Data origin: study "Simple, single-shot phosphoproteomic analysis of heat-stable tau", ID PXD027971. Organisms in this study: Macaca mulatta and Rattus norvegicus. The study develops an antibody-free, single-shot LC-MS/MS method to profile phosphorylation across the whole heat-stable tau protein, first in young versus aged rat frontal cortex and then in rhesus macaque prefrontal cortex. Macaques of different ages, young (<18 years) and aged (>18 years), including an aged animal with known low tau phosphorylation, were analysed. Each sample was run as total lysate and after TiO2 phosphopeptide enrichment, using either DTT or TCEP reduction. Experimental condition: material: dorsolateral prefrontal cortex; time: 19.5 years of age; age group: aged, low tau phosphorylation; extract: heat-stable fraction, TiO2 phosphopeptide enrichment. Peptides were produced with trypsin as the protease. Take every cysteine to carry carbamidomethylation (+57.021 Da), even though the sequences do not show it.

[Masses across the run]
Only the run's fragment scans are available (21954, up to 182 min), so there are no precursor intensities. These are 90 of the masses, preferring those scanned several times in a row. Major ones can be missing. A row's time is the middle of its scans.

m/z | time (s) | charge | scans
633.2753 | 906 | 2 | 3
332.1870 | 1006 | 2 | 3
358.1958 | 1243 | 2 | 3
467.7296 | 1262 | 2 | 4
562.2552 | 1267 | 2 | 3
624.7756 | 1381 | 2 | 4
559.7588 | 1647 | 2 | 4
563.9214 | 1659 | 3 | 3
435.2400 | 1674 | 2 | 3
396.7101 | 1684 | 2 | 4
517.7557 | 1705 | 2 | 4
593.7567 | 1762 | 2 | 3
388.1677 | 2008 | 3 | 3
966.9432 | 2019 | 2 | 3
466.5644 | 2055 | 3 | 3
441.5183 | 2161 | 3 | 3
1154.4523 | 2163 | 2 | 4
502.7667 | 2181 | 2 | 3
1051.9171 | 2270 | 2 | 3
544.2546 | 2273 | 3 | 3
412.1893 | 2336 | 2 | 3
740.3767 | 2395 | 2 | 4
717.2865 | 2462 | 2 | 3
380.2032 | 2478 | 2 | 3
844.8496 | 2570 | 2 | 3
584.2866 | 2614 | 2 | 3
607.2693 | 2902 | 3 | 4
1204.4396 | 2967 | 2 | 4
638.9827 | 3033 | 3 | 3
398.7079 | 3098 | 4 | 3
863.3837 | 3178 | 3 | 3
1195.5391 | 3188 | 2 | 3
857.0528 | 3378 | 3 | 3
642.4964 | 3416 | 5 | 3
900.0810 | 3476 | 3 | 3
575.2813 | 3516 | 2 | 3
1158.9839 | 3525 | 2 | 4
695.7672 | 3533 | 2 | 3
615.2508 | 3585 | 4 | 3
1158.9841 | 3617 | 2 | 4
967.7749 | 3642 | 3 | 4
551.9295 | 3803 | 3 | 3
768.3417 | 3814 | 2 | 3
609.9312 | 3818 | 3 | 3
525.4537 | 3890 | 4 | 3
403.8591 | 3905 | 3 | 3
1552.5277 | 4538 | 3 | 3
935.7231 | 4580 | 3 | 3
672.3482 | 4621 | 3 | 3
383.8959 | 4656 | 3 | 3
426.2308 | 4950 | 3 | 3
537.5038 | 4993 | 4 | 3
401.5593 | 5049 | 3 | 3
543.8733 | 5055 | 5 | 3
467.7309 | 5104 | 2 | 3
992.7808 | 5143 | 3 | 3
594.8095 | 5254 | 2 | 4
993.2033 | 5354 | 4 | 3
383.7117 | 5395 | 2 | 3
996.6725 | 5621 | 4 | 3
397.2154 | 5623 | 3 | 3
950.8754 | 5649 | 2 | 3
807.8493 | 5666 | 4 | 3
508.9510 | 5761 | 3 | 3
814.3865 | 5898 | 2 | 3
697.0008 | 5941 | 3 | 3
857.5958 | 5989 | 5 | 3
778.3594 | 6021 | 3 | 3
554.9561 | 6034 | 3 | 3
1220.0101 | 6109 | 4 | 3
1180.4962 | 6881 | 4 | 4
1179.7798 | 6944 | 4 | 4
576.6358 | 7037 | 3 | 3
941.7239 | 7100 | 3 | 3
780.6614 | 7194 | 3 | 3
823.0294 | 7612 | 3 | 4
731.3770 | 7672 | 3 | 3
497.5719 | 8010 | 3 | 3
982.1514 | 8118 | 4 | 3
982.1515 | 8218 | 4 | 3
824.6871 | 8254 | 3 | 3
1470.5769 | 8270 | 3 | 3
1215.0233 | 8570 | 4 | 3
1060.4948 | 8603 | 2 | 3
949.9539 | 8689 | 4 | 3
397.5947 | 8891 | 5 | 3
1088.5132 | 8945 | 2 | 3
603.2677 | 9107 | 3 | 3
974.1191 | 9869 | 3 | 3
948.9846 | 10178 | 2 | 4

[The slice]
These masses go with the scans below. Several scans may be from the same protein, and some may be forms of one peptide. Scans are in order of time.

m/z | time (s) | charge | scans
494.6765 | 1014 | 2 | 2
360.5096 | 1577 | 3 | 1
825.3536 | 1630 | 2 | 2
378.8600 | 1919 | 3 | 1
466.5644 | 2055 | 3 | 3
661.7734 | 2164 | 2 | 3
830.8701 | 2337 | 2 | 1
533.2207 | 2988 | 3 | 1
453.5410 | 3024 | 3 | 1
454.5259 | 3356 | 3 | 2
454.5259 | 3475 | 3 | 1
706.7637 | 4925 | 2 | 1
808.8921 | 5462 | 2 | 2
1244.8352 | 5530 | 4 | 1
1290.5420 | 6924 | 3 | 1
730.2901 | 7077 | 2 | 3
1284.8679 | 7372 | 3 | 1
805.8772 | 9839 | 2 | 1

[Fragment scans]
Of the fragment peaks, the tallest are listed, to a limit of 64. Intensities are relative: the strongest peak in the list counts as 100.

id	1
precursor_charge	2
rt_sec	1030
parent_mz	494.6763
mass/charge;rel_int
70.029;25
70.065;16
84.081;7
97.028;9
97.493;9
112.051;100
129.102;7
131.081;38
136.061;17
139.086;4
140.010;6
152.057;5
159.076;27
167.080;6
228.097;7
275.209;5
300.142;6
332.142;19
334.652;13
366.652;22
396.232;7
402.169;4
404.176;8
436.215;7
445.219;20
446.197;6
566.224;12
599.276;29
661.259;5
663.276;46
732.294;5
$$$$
Top candidate: SAS[+79.9663]PERM[+15.9949]D (0.99)
From: Serine/arginine-rich splicing factor 7 (SRSF7, F7GQT1)
Interpreted peaks: 70.065 is P immonium, 131.081 is a2, 159.076 is b2, 228.097 is b3-H3PO4, 300.142 is y5-CH4SO++, 332.142 is y5++, 366.652 is y6-H3PO4++, 402.169 is y7-H3PO4++, 566.224 is y4, 599.276 is y5-CH4SO, 663.276 is y5, 732.294 is y6-H3PO4

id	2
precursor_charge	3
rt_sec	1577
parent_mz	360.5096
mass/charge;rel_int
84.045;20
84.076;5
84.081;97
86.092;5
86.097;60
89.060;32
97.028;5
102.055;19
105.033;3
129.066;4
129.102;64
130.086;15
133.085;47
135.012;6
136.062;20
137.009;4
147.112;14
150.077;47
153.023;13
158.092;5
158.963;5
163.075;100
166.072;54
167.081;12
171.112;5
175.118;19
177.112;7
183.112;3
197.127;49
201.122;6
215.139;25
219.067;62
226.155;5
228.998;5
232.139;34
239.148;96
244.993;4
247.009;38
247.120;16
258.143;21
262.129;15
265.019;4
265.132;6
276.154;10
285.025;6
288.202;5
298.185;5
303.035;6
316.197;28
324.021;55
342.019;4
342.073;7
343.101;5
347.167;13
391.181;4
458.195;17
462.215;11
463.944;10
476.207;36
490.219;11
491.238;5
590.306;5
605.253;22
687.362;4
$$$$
Top candidate: KS[+79.9663]PPKADEK (0.90)
From: peptidylprolyl isomerase (PPIG, I0FWH0)
Interpreted peaks: 84.045 is E-H2O immonium, 84.081 is K-NH3 immonium, 102.055 is E immonium, 129.102 is y1-H2O, 130.086 is y1-NH3, 147.112 is y1, 258.143 is y2-H2O, 276.154 is y2, 391.181 is y3, 458.195 is b8-H2O++, 462.215 is y4, 476.207 is y8++, 590.306 is y5, 687.362 is y6

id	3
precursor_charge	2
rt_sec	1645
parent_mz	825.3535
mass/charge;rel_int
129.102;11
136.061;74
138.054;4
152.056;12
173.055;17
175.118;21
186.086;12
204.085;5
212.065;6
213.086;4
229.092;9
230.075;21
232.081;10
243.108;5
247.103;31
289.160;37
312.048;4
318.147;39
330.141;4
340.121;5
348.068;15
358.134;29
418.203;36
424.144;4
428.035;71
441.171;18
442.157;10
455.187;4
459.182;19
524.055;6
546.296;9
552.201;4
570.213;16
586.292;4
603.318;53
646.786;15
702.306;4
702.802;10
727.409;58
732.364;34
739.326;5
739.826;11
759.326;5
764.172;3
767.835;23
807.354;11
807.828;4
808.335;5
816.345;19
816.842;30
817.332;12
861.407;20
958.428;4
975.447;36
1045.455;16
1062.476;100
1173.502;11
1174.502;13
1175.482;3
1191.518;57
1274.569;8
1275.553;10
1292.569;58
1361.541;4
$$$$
Top candidate: DGGQTESNEEGKENR (0.99)
From: UBA domain-containing protein (EGK_01352, G7MDT8)
Interpreted peaks: 173.055 is b2, 175.118 is y1, 186.086 is internal GQ, 212.065 is b3-H2O, 230.075 is b3, 243.108 is internal GGQ, 289.160 is y2, 330.141 is a4, 340.121 is b4-H2O, 358.134 is b4, 418.203 is y3, 441.171 is b5-H2O, 442.157 is b5-NH3, 459.182 is b5, 546.296 is y4, 570.213 is b6-H2O, 586.292 is y5-NH3, 603.318 is y5, 646.786 is y11++, 702.306 is y12-NH3++, 732.364 is y6, 739.326 is y13++, 759.326 is y14-NH3++, 767.835 is y14++, 816.345 is parent-H2O++, 816.842 is parent-NH3++, 861.407 is y7, 975.447 is y8, 1045.455 is y9-NH3, 1062.476 is y9, 1173.502 is y10-H2O, 1174.502 is y10-NH3, 1191.518 is y10, 1292.569 is y11, 1361.541 is b13

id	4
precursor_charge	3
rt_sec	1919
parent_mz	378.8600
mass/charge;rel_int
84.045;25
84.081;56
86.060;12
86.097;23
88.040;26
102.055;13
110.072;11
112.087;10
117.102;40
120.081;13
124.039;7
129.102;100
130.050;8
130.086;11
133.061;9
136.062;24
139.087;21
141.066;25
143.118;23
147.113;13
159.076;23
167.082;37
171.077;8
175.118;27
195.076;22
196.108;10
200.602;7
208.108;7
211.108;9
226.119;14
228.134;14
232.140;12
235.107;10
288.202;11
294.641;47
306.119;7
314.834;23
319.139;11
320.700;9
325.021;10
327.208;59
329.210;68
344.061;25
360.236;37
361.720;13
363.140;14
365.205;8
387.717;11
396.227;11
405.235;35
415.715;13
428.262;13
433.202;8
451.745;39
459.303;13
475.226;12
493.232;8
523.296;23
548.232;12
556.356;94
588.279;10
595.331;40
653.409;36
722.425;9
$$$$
Top candidate: VQSS[+79.9663]PPVGRK (0.98)
From: Transforming acidic coiled-coil containing protein 2 (TACC2, A0A5F7ZJ61)
Interpreted peaks: 84.045 is Q-NH3 immonium, 84.081 is K-NH3 immonium, 112.087 is R-NH3 immonium, 129.102 is y1-H2O, 130.086 is y1-NH3, 147.113 is y1, 211.108 is b2-NH3, 228.134 is b2, 327.208 is y6++, 360.236 is y3, 361.720 is y7-H3PO4++, 405.235 is y8-H3PO4++, 459.303 is y4, 556.356 is y5, 653.409 is y6, 722.425 is y7-H3PO4

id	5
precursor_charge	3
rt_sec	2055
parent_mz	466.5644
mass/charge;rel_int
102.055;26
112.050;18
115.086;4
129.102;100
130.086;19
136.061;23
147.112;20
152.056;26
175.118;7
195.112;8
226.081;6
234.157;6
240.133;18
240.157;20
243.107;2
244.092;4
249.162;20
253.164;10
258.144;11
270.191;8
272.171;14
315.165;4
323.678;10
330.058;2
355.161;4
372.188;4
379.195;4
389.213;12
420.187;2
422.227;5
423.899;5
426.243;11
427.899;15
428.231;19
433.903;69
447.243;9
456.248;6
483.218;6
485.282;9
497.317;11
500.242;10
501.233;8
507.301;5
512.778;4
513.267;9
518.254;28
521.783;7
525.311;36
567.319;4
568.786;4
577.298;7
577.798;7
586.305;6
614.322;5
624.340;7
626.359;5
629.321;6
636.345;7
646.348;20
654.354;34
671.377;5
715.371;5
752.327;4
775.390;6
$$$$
Top candidate: IRSS[+79.9663]VEKENQK (0.60); else IRS[+79.9663]SVEKENQK (0.40)
From: peptidylprolyl isomerase (PPIG, I0FWH0)
Interpreted peaks, assuming the first: 102.055 is E immonium, 129.102 is y1-H2O, 130.086 is y1-NH3, 147.112 is y1, 195.112 is y3++, 226.081 is internal EN-H2O, 243.107 is internal NQ, 244.092 is internal EN, 253.164 is b2-NH3, 258.144 is y2-NH3, 270.191 is b2, 315.165 is y5-NH3++, 323.678 is y5++, 372.188 is y3-NH3, 379.195 is y6-H2O++, 389.213 is y3, 426.243 is b4-H3PO4, 433.903 is parent-H3PO4+++, 456.248 is b8-H3PO4++, 500.242 is y4-H2O, 501.233 is y4-NH3, 513.267 is b9-H3PO4++, 518.254 is y4, 525.311 is b5-H3PO4, 577.298 is b10-H3PO4++, 577.798 is b10-H3PO4++ M+1, 629.321 is y5-NH3, 646.348 is y5, 654.354 is b6-H3PO4, 752.327 is b6, 775.390 is y6

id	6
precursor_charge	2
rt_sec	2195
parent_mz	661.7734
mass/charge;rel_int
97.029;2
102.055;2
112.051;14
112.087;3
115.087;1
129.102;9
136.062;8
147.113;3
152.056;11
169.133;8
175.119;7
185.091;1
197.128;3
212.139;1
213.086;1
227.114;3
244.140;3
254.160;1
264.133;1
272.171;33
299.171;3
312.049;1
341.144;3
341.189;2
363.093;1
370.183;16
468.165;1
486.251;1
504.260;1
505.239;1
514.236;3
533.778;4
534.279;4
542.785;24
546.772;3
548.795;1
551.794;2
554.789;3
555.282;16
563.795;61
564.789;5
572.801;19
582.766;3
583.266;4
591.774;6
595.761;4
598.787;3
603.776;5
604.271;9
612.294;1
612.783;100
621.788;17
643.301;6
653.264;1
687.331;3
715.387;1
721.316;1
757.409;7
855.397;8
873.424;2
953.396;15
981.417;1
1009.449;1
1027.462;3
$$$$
Top candidate: SRGS[+79.9663]PRYS[+79.9663]PR (0.99)
From: Serine/arginine-rich splicing factor 1 (Srsf1, A0A8I6GMR8, Rattus norvegicus)
Interpreted peaks: 112.087 is R-NH3 immonium, 175.119 is y1, 227.114 is b2-NH3, 244.140 is b2, 254.160 is y2-H2O, 272.171 is y2, 341.189 is y3-H3PO4, 370.183 is b4-H3PO4, 468.165 is b4, 504.260 is y4-H3PO4, 612.783 is parent-H3PO4++, 653.264 is parent-NH3++, 721.316 is b6, 757.409 is y6-H3PO4, 855.397 is y6, 953.396 is b8-H3PO4, 981.417 is y8-H3PO4

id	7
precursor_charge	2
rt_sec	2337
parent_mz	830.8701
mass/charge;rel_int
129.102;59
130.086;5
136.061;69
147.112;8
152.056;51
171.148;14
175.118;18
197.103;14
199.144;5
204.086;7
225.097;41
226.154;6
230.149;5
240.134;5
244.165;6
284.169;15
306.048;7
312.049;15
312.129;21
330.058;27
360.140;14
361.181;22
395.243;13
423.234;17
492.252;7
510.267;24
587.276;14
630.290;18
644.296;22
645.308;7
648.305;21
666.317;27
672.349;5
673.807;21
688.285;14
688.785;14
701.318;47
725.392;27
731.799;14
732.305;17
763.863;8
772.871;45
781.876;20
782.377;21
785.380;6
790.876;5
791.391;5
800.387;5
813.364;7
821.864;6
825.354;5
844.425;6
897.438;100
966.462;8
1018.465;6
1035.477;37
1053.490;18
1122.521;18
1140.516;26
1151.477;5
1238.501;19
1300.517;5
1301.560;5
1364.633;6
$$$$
Top candidate: VVSHSSS[+79.9663]PVGGPEGER (0.95); else VVSHSS[+79.9663]SPVGGPEGER (0.05)
From: GPRIN family member 3 (GPRIN3, A0A5F7ZUZ2)
Interpreted peaks, assuming the first: 171.148 is a2, 175.118 is y1, 197.103 is internal SH-CO, 199.144 is b2, 225.097 is internal SH, 312.129 is internal SHS, 361.181 is y3, 423.234 is b4, 492.252 is b5-H2O, 510.267 is b5, 587.276 is y5, 644.296 is y6, 666.317 is b7-H3PO4, 688.285 is y13++, 688.785 is y13++ M+1, 701.318 is y7, 731.799 is y14++, 732.305 is y14++ M+1, 781.876 is parent-H3PO4++, 782.377 is y8-H2O, 800.387 is y8, 821.864 is parent-H2O++, 897.438 is y9, 966.462 is y10-H3PO4, 1053.490 is y11-H3PO4, 1140.516 is y12-H3PO4, 1151.477 is y11, 1238.501 is y12

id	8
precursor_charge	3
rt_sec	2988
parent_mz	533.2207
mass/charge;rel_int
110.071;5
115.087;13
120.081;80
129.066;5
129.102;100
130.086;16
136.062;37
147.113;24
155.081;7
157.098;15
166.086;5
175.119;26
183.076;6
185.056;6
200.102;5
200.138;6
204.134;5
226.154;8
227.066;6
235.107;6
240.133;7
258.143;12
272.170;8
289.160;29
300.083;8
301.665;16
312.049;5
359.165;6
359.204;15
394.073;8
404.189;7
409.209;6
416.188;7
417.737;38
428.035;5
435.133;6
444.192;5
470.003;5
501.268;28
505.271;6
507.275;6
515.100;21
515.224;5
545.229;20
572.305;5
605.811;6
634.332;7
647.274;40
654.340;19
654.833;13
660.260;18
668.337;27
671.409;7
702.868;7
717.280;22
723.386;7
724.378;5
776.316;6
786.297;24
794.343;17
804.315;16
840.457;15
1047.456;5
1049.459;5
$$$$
Top candidate: RSDGEDGSFDQDNR (0.99)
From: Actin-binding LIM protein 2 (ABLIM2, H9G0T0)
Interpreted peaks: 120.081 is F immonium, 175.119 is y1, 289.160 is y2, 359.165 is b3, 404.189 is y3, 416.188 is b4, 515.224 is y4-NH3, 545.229 is b5, 647.274 is y5, 660.260 is b6, 717.280 is b7, 776.316 is a8, 786.297 is b8-H2O, 794.343 is y6, 804.315 is b8

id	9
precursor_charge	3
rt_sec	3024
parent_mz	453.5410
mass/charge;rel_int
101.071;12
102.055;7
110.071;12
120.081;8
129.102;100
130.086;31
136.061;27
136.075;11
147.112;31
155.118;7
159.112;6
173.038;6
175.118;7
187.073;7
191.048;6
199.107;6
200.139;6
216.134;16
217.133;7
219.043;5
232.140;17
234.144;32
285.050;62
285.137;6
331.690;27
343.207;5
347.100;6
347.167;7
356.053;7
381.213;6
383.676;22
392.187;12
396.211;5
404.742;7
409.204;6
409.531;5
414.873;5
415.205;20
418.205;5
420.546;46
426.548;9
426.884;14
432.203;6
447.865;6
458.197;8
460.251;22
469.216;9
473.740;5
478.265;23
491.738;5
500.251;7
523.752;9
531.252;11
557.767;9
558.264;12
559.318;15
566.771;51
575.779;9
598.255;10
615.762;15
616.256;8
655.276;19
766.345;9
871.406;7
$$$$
Top candidate: KADRDQS[+79.9663]PFSK (0.99)
From: peptidylprolyl isomerase (PPIG, I0FWH0)
Interpreted peaks: 101.071 is Q immonium, 120.081 is F immonium, 129.102 is y1-H2O, 130.086 is y1-NH3, 147.112 is y1, 200.139 is b2, 216.134 is y2-H2O, 234.144 is y2, 285.137 is b5-NH3++, 381.213 is y3, 392.187 is b7-H3PO4++, 447.865 is parent-NH3+++, 458.197 is internal ADRD, 460.251 is y4-H2O, 473.740 is y8-H3PO4++, 478.265 is y4, 531.252 is y9-H3PO4++, 557.767 is b10-H3PO4++, 558.264 is b10-H3PO4++ M+1, 566.771 is y10-H3PO4++, 615.762 is y10++

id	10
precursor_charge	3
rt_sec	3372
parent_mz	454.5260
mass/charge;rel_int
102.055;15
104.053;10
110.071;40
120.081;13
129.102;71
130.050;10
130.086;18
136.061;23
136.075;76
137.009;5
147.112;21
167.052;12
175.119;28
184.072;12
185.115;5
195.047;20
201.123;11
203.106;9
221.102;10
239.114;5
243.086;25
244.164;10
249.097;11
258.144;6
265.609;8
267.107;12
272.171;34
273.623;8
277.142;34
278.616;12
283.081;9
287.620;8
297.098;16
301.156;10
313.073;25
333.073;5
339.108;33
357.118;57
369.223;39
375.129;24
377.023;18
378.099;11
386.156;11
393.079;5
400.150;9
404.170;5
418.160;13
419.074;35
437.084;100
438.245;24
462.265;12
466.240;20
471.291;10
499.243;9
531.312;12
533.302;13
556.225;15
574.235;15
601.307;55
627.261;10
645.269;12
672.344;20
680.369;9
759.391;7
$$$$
Top candidate: EHHTSAYS[+79.9663]PPR (0.99)
From: Abscission/NoCut checkpoint regulator (ZFYVE19, A0A1D5QII7)
Interpreted peaks: 102.055 is a1, 110.071 is H immonium, 136.075 is Y immonium, 175.119 is y1, 185.115 is y3++, 239.114 is a2, 249.097 is b2-H2O, 267.107 is b2, 272.171 is y2, 287.620 is b5-H2O++, 301.156 is y5-H3PO4++, 369.223 is y3, 386.156 is b3-H2O, 404.170 is b3, 438.245 is y4-H3PO4, 499.243 is y9-H3PO4++, 574.235 is b5-H2O, 601.307 is y5-H3PO4, 645.269 is b6-H2O, 672.344 is y6-H3PO4

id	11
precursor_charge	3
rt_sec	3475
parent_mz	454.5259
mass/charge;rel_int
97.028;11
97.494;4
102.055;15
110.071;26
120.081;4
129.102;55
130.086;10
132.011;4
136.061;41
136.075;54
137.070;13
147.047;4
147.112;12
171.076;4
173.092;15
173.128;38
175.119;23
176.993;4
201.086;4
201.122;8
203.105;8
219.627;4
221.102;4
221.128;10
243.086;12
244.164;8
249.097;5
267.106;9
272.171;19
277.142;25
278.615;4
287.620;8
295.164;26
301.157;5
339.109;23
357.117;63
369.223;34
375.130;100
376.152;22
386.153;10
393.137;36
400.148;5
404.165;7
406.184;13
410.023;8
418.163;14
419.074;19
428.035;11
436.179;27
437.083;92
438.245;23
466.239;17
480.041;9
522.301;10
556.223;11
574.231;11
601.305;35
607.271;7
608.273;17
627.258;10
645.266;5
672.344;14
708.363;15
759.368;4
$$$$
Same precursor as scan 10, but 2 min later. The peaks in common include that scan's b2, b3, y1, y2 and y3.
Top candidate: EHHTSAYS[+79.9663]PPR (0.99)
From: Abscission/NoCut checkpoint regulator (ZFYVE19, A0A1D5QII7)
Interpreted peaks: 102.055 is a1, 110.071 is H immonium, 136.075 is Y immonium, 175.119 is y1, 219.627 is y4-H3PO4++, 249.097 is b2-H2O, 267.106 is b2, 272.171 is y2, 287.620 is b5-H2O++, 301.157 is y5-H3PO4++, 369.223 is y3, 386.153 is b3-H2O, 404.165 is b3, 438.245 is y4-H3PO4, 574.231 is b5-H2O, 601.305 is y5-H3PO4, 645.266 is b6-H2O, 672.344 is y6-H3PO4, 759.368 is y7-H3PO4

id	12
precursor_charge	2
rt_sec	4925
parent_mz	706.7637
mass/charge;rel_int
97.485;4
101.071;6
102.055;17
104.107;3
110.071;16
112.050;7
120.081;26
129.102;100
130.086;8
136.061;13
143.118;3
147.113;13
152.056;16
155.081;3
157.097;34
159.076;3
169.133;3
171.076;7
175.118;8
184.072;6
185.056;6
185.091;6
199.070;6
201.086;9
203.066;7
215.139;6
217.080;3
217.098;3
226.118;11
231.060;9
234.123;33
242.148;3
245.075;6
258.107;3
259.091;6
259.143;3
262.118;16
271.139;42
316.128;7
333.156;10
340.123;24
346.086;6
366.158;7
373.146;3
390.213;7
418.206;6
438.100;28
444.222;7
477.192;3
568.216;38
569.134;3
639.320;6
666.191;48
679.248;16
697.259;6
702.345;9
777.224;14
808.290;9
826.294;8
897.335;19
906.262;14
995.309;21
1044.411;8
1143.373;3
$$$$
Top candidate: GVNFAEEPMHS[+79.9663]D (0.99)
From: Protein kinase cAMP-dependent type II regulatory subunit beta (PRKAR2B, F6Q503)
Interpreted peaks: 102.055 is E immonium, 110.071 is H immonium, 120.081 is F immonium, 129.102 is a2, 157.097 is b2, 201.086 is internal AE, 203.066 is y2-H3PO4, 234.123 is internal NF-CO, 259.091 is internal EE, 262.118 is internal NF, 271.139 is b3, 333.156 is internal NFA, 340.123 is y3-H3PO4, 366.158 is internal PMH, 390.213 is a4, 418.206 is b4, 438.100 is y3, 477.192 is internal FAEE, 568.216 is y5-H3PO4, 569.134 is y4, 666.191 is y5, 697.259 is y6-H3PO4, 777.224 is y6-H2O, 826.294 is y7-H3PO4, 897.335 is y8-H3PO4, 906.262 is y7-H2O, 995.309 is y8, 1044.411 is y9-H3PO4

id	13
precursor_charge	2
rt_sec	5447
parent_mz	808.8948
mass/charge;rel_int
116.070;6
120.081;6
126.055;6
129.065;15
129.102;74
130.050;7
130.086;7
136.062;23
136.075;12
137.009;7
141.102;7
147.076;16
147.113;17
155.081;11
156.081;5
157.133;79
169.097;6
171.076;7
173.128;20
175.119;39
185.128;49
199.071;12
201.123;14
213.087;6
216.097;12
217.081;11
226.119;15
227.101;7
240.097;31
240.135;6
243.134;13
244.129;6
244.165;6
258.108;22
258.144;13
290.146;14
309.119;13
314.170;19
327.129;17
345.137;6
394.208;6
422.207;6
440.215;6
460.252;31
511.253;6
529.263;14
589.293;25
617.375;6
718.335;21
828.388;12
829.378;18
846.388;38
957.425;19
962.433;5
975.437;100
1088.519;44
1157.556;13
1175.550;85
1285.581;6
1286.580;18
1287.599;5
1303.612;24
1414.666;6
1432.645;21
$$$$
Top candidate: AIEQSIEQEEGLN[+0.9840]R (0.99)
From: Syntaxin-1B (Stx1b, P61265, Rattus norvegicus)
Interpreted peaks: 157.133 is a2, 173.128 is internal SI-CO, 175.119 is y1, 185.128 is b2, 201.123 is internal SI, 216.097 is internal QS, 240.097 is internal EQ-H2O, 243.134 is internal IE, 258.108 is internal EQ, 290.146 is y2, 314.170 is b3, 327.129 is internal EQS-H2O, 345.137 is internal EQS, 460.252 is y4, 511.253 is b5-H2O, 529.263 is b5, 589.293 is y5, 718.335 is y6, 828.388 is y7-H2O, 846.388 is y7, 957.425 is y8-H2O, 975.437 is y8, 1088.519 is y9, 1175.550 is y10, 1286.580 is y11-NH3, 1303.612 is y11, 1432.645 is y12

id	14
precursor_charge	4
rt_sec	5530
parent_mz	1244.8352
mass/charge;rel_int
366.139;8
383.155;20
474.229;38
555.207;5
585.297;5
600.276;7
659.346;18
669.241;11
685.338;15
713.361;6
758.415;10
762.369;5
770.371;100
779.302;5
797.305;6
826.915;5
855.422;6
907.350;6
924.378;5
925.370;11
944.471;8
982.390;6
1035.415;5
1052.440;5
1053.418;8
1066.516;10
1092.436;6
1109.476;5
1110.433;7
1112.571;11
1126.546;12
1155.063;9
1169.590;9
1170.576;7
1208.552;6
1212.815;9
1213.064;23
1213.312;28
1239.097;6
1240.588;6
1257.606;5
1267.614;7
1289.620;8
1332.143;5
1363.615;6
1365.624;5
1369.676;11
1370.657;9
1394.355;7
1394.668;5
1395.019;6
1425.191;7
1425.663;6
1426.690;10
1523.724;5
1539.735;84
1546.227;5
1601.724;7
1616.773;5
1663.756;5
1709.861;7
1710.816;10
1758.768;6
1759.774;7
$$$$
Top candidate: unknown

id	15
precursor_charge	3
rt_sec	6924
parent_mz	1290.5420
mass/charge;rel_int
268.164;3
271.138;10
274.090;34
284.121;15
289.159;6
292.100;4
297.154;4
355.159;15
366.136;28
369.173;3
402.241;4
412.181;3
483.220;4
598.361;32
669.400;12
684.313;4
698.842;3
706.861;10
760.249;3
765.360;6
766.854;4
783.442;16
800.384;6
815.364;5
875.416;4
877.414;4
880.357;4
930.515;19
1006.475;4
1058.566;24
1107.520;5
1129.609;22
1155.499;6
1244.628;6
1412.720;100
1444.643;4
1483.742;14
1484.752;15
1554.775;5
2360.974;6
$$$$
Top candidate: GVNFAEEPM[+15.9949]HS[+79.9663]DSEDGEEEEAAPADAGAFNAPVINR selected as M+1 (0.40); else GVNFAEEPM[+15.9949]HSDS[+79.9663]EDGEEEEAAPADAGAFNAPVINR selected as M+1 (0.35); else GVNFAEEP[+15.9949]MHS[+79.9663]DSEDGEEEEAAPADAGAFNAPVINR selected as M+1 (0.05)
From: Protein kinase cAMP-dependent type II regulatory subunit beta (PRKAR2B, F6Q503)
Interpreted peaks, assuming the first: 268.164 is internal APV, 271.138 is b3, 284.121 is internal PAD, 289.159 is y2, 355.159 is internal APAD, 369.173 is internal EAAP, 402.241 is y3, 412.181 is internal PADAG, 483.220 is internal PADAGA, 598.361 is y5, 669.400 is y6, 706.861 is y14++, 783.442 is y7, 930.515 is y8, 1058.566 is y10, 1129.609 is y11, 1244.628 is y12, 1412.720 is y14, 1483.742 is y15, 1484.752 is y15 M+1, 1554.775 is y16

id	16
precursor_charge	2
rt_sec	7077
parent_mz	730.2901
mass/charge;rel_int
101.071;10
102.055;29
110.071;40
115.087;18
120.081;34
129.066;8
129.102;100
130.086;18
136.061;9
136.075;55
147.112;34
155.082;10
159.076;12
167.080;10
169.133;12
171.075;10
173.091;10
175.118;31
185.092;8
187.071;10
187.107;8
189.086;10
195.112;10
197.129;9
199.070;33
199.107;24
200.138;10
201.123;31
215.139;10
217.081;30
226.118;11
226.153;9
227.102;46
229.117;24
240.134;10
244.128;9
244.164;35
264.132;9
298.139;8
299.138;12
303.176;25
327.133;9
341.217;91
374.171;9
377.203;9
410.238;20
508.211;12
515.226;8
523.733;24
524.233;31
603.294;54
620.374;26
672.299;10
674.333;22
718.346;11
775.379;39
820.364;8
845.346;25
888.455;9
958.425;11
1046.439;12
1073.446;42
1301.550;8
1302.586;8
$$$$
Top candidate: no peptide assigned

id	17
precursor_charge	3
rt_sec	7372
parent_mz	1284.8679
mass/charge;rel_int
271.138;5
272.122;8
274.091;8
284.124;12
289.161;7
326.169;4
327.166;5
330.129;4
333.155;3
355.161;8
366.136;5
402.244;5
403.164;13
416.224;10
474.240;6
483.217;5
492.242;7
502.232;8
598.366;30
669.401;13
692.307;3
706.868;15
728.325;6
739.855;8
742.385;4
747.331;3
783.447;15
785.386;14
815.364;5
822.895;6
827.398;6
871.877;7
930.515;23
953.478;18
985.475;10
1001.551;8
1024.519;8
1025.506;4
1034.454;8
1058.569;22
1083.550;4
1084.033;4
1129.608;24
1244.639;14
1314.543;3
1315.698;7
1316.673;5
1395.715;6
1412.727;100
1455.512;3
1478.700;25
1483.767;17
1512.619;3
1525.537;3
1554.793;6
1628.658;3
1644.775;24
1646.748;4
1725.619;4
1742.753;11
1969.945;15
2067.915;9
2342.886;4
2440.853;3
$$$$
Top candidate: GVNFAEEPMHSDS[+79.9663]EDGEEEEAAPADAGAFNAPVINR (0.90); else GVNFAEEPMHS[+79.9663]DSEDGEEEEAAPADAGAFNAPVINR (0.10)
From: Protein kinase cAMP-dependent type II regulatory subunit beta (PRKAR2B, F6Q503)
Interpreted peaks, assuming the first: 271.138 is b3, 272.122 is internal EAA, 284.124 is internal PAD, 289.161 is y2, 330.129 is internal AEE, 333.155 is internal NFA, 355.161 is internal APAD, 402.244 is y3, 483.217 is internal PADAGA, 598.366 is y5, 669.401 is y6, 706.868 is y14++, 742.385 is y15++, 747.331 is b7, 783.447 is y7, 930.515 is y8, 1001.551 is y9, 1058.569 is y10, 1129.608 is y11, 1244.639 is y12, 1314.543 is b12, 1395.715 is y14-NH3, 1412.727 is y14, 1483.767 is y15, 1512.619 is b14-H3PO4, 1554.793 is y16, 1725.619 is b15, 1742.753 is y33-H3PO4++, 2342.886 is b22-H3PO4, 2440.853 is b22

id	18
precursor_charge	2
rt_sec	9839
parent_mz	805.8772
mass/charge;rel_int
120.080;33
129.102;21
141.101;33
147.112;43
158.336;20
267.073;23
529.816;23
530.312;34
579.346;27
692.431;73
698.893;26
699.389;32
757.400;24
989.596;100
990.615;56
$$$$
Top candidate: S[+79.9663]VSTS[+79.9663]PSILTAFLK (0.50); else SVS[+79.9663]TS[+79.9663]PSILTAFLK (0.25); else S[+79.9663]VS[+79.9663]TSPSILTAFLK (0.05)
From: GPRIN family member 3 (GPRIN3, A0A5F7ZUZ2), if the peptide is right
Interpreted peaks, assuming the first: 120.080 is F immonium, 129.102 is y1-H2O, 147.112 is y1, 267.073 is b2, 529.816 is y10-H3PO4++, 579.346 is y5, 692.431 is y6, 989.596 is y9

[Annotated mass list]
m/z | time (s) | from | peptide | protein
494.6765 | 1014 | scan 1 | SAS[+79.9663]PERM[+15.9949]D | SRSF7
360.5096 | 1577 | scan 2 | KS[+79.9663]PPKADEK | PPIG
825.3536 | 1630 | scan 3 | DGGQTESNEEGKENR | UBA domain-containing protein (G7MDT8)
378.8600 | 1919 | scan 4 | VQSS[+79.9663]PPVGRK | TACC2
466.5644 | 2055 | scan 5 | IRSS[+79.9663]VEKENQK (site uncertain) | PPIG
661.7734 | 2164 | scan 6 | SRGS[+79.9663]PRYS[+79.9663]PR | Srsf1
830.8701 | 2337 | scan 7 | VVSHSSS[+79.9663]PVGGPEGER (site uncertain) | GPRIN3
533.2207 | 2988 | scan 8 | RSDGEDGSFDQDNR | ABLIM2
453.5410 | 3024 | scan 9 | KADRDQS[+79.9663]PFSK | PPIG
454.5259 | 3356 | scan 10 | EHHTSAYS[+79.9663]PPR | ZFYVE19
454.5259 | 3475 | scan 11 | EHHTSAYS[+79.9663]PPR | ZFYVE19
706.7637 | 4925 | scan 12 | GVNFAEEPMHS[+79.9663]D | PRKAR2B
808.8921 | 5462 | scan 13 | AIEQSIEQEEGLN[+0.9840]R | Stx1b
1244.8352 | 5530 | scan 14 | no label | -
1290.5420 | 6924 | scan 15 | GVNFAEEPM[+15.9949]HS[+79.9663]DSEDGEEEEAAPADAGAFNAPVINR selected as M+1 (site uncertain) | PRKAR2B
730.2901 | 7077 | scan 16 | no label | -
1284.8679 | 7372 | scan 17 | GVNFAEEPMHSDS[+79.9663]EDGEEEEAAPADAGAFNAPVINR (site uncertain) | PRKAR2B
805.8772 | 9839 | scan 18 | S[+79.9663]VSTS[+79.9663]PSILTAFLK (uncertain) | GPRIN3, if the peptide is right

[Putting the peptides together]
- Scans 2, 5 and 9: 3 peptides of peptidylprolyl isomerase (PPIG, I0FWH0). These scans cover residues 289-297, 681-691 and 714-724 of its 754 residues.
- Scans 12, 15 and 17: 2 peptides of Protein kinase cAMP-dependent type II regulatory subunit beta (PRKAR2B, F6Q503). These scans cover residues 76-111 of its 421 residues.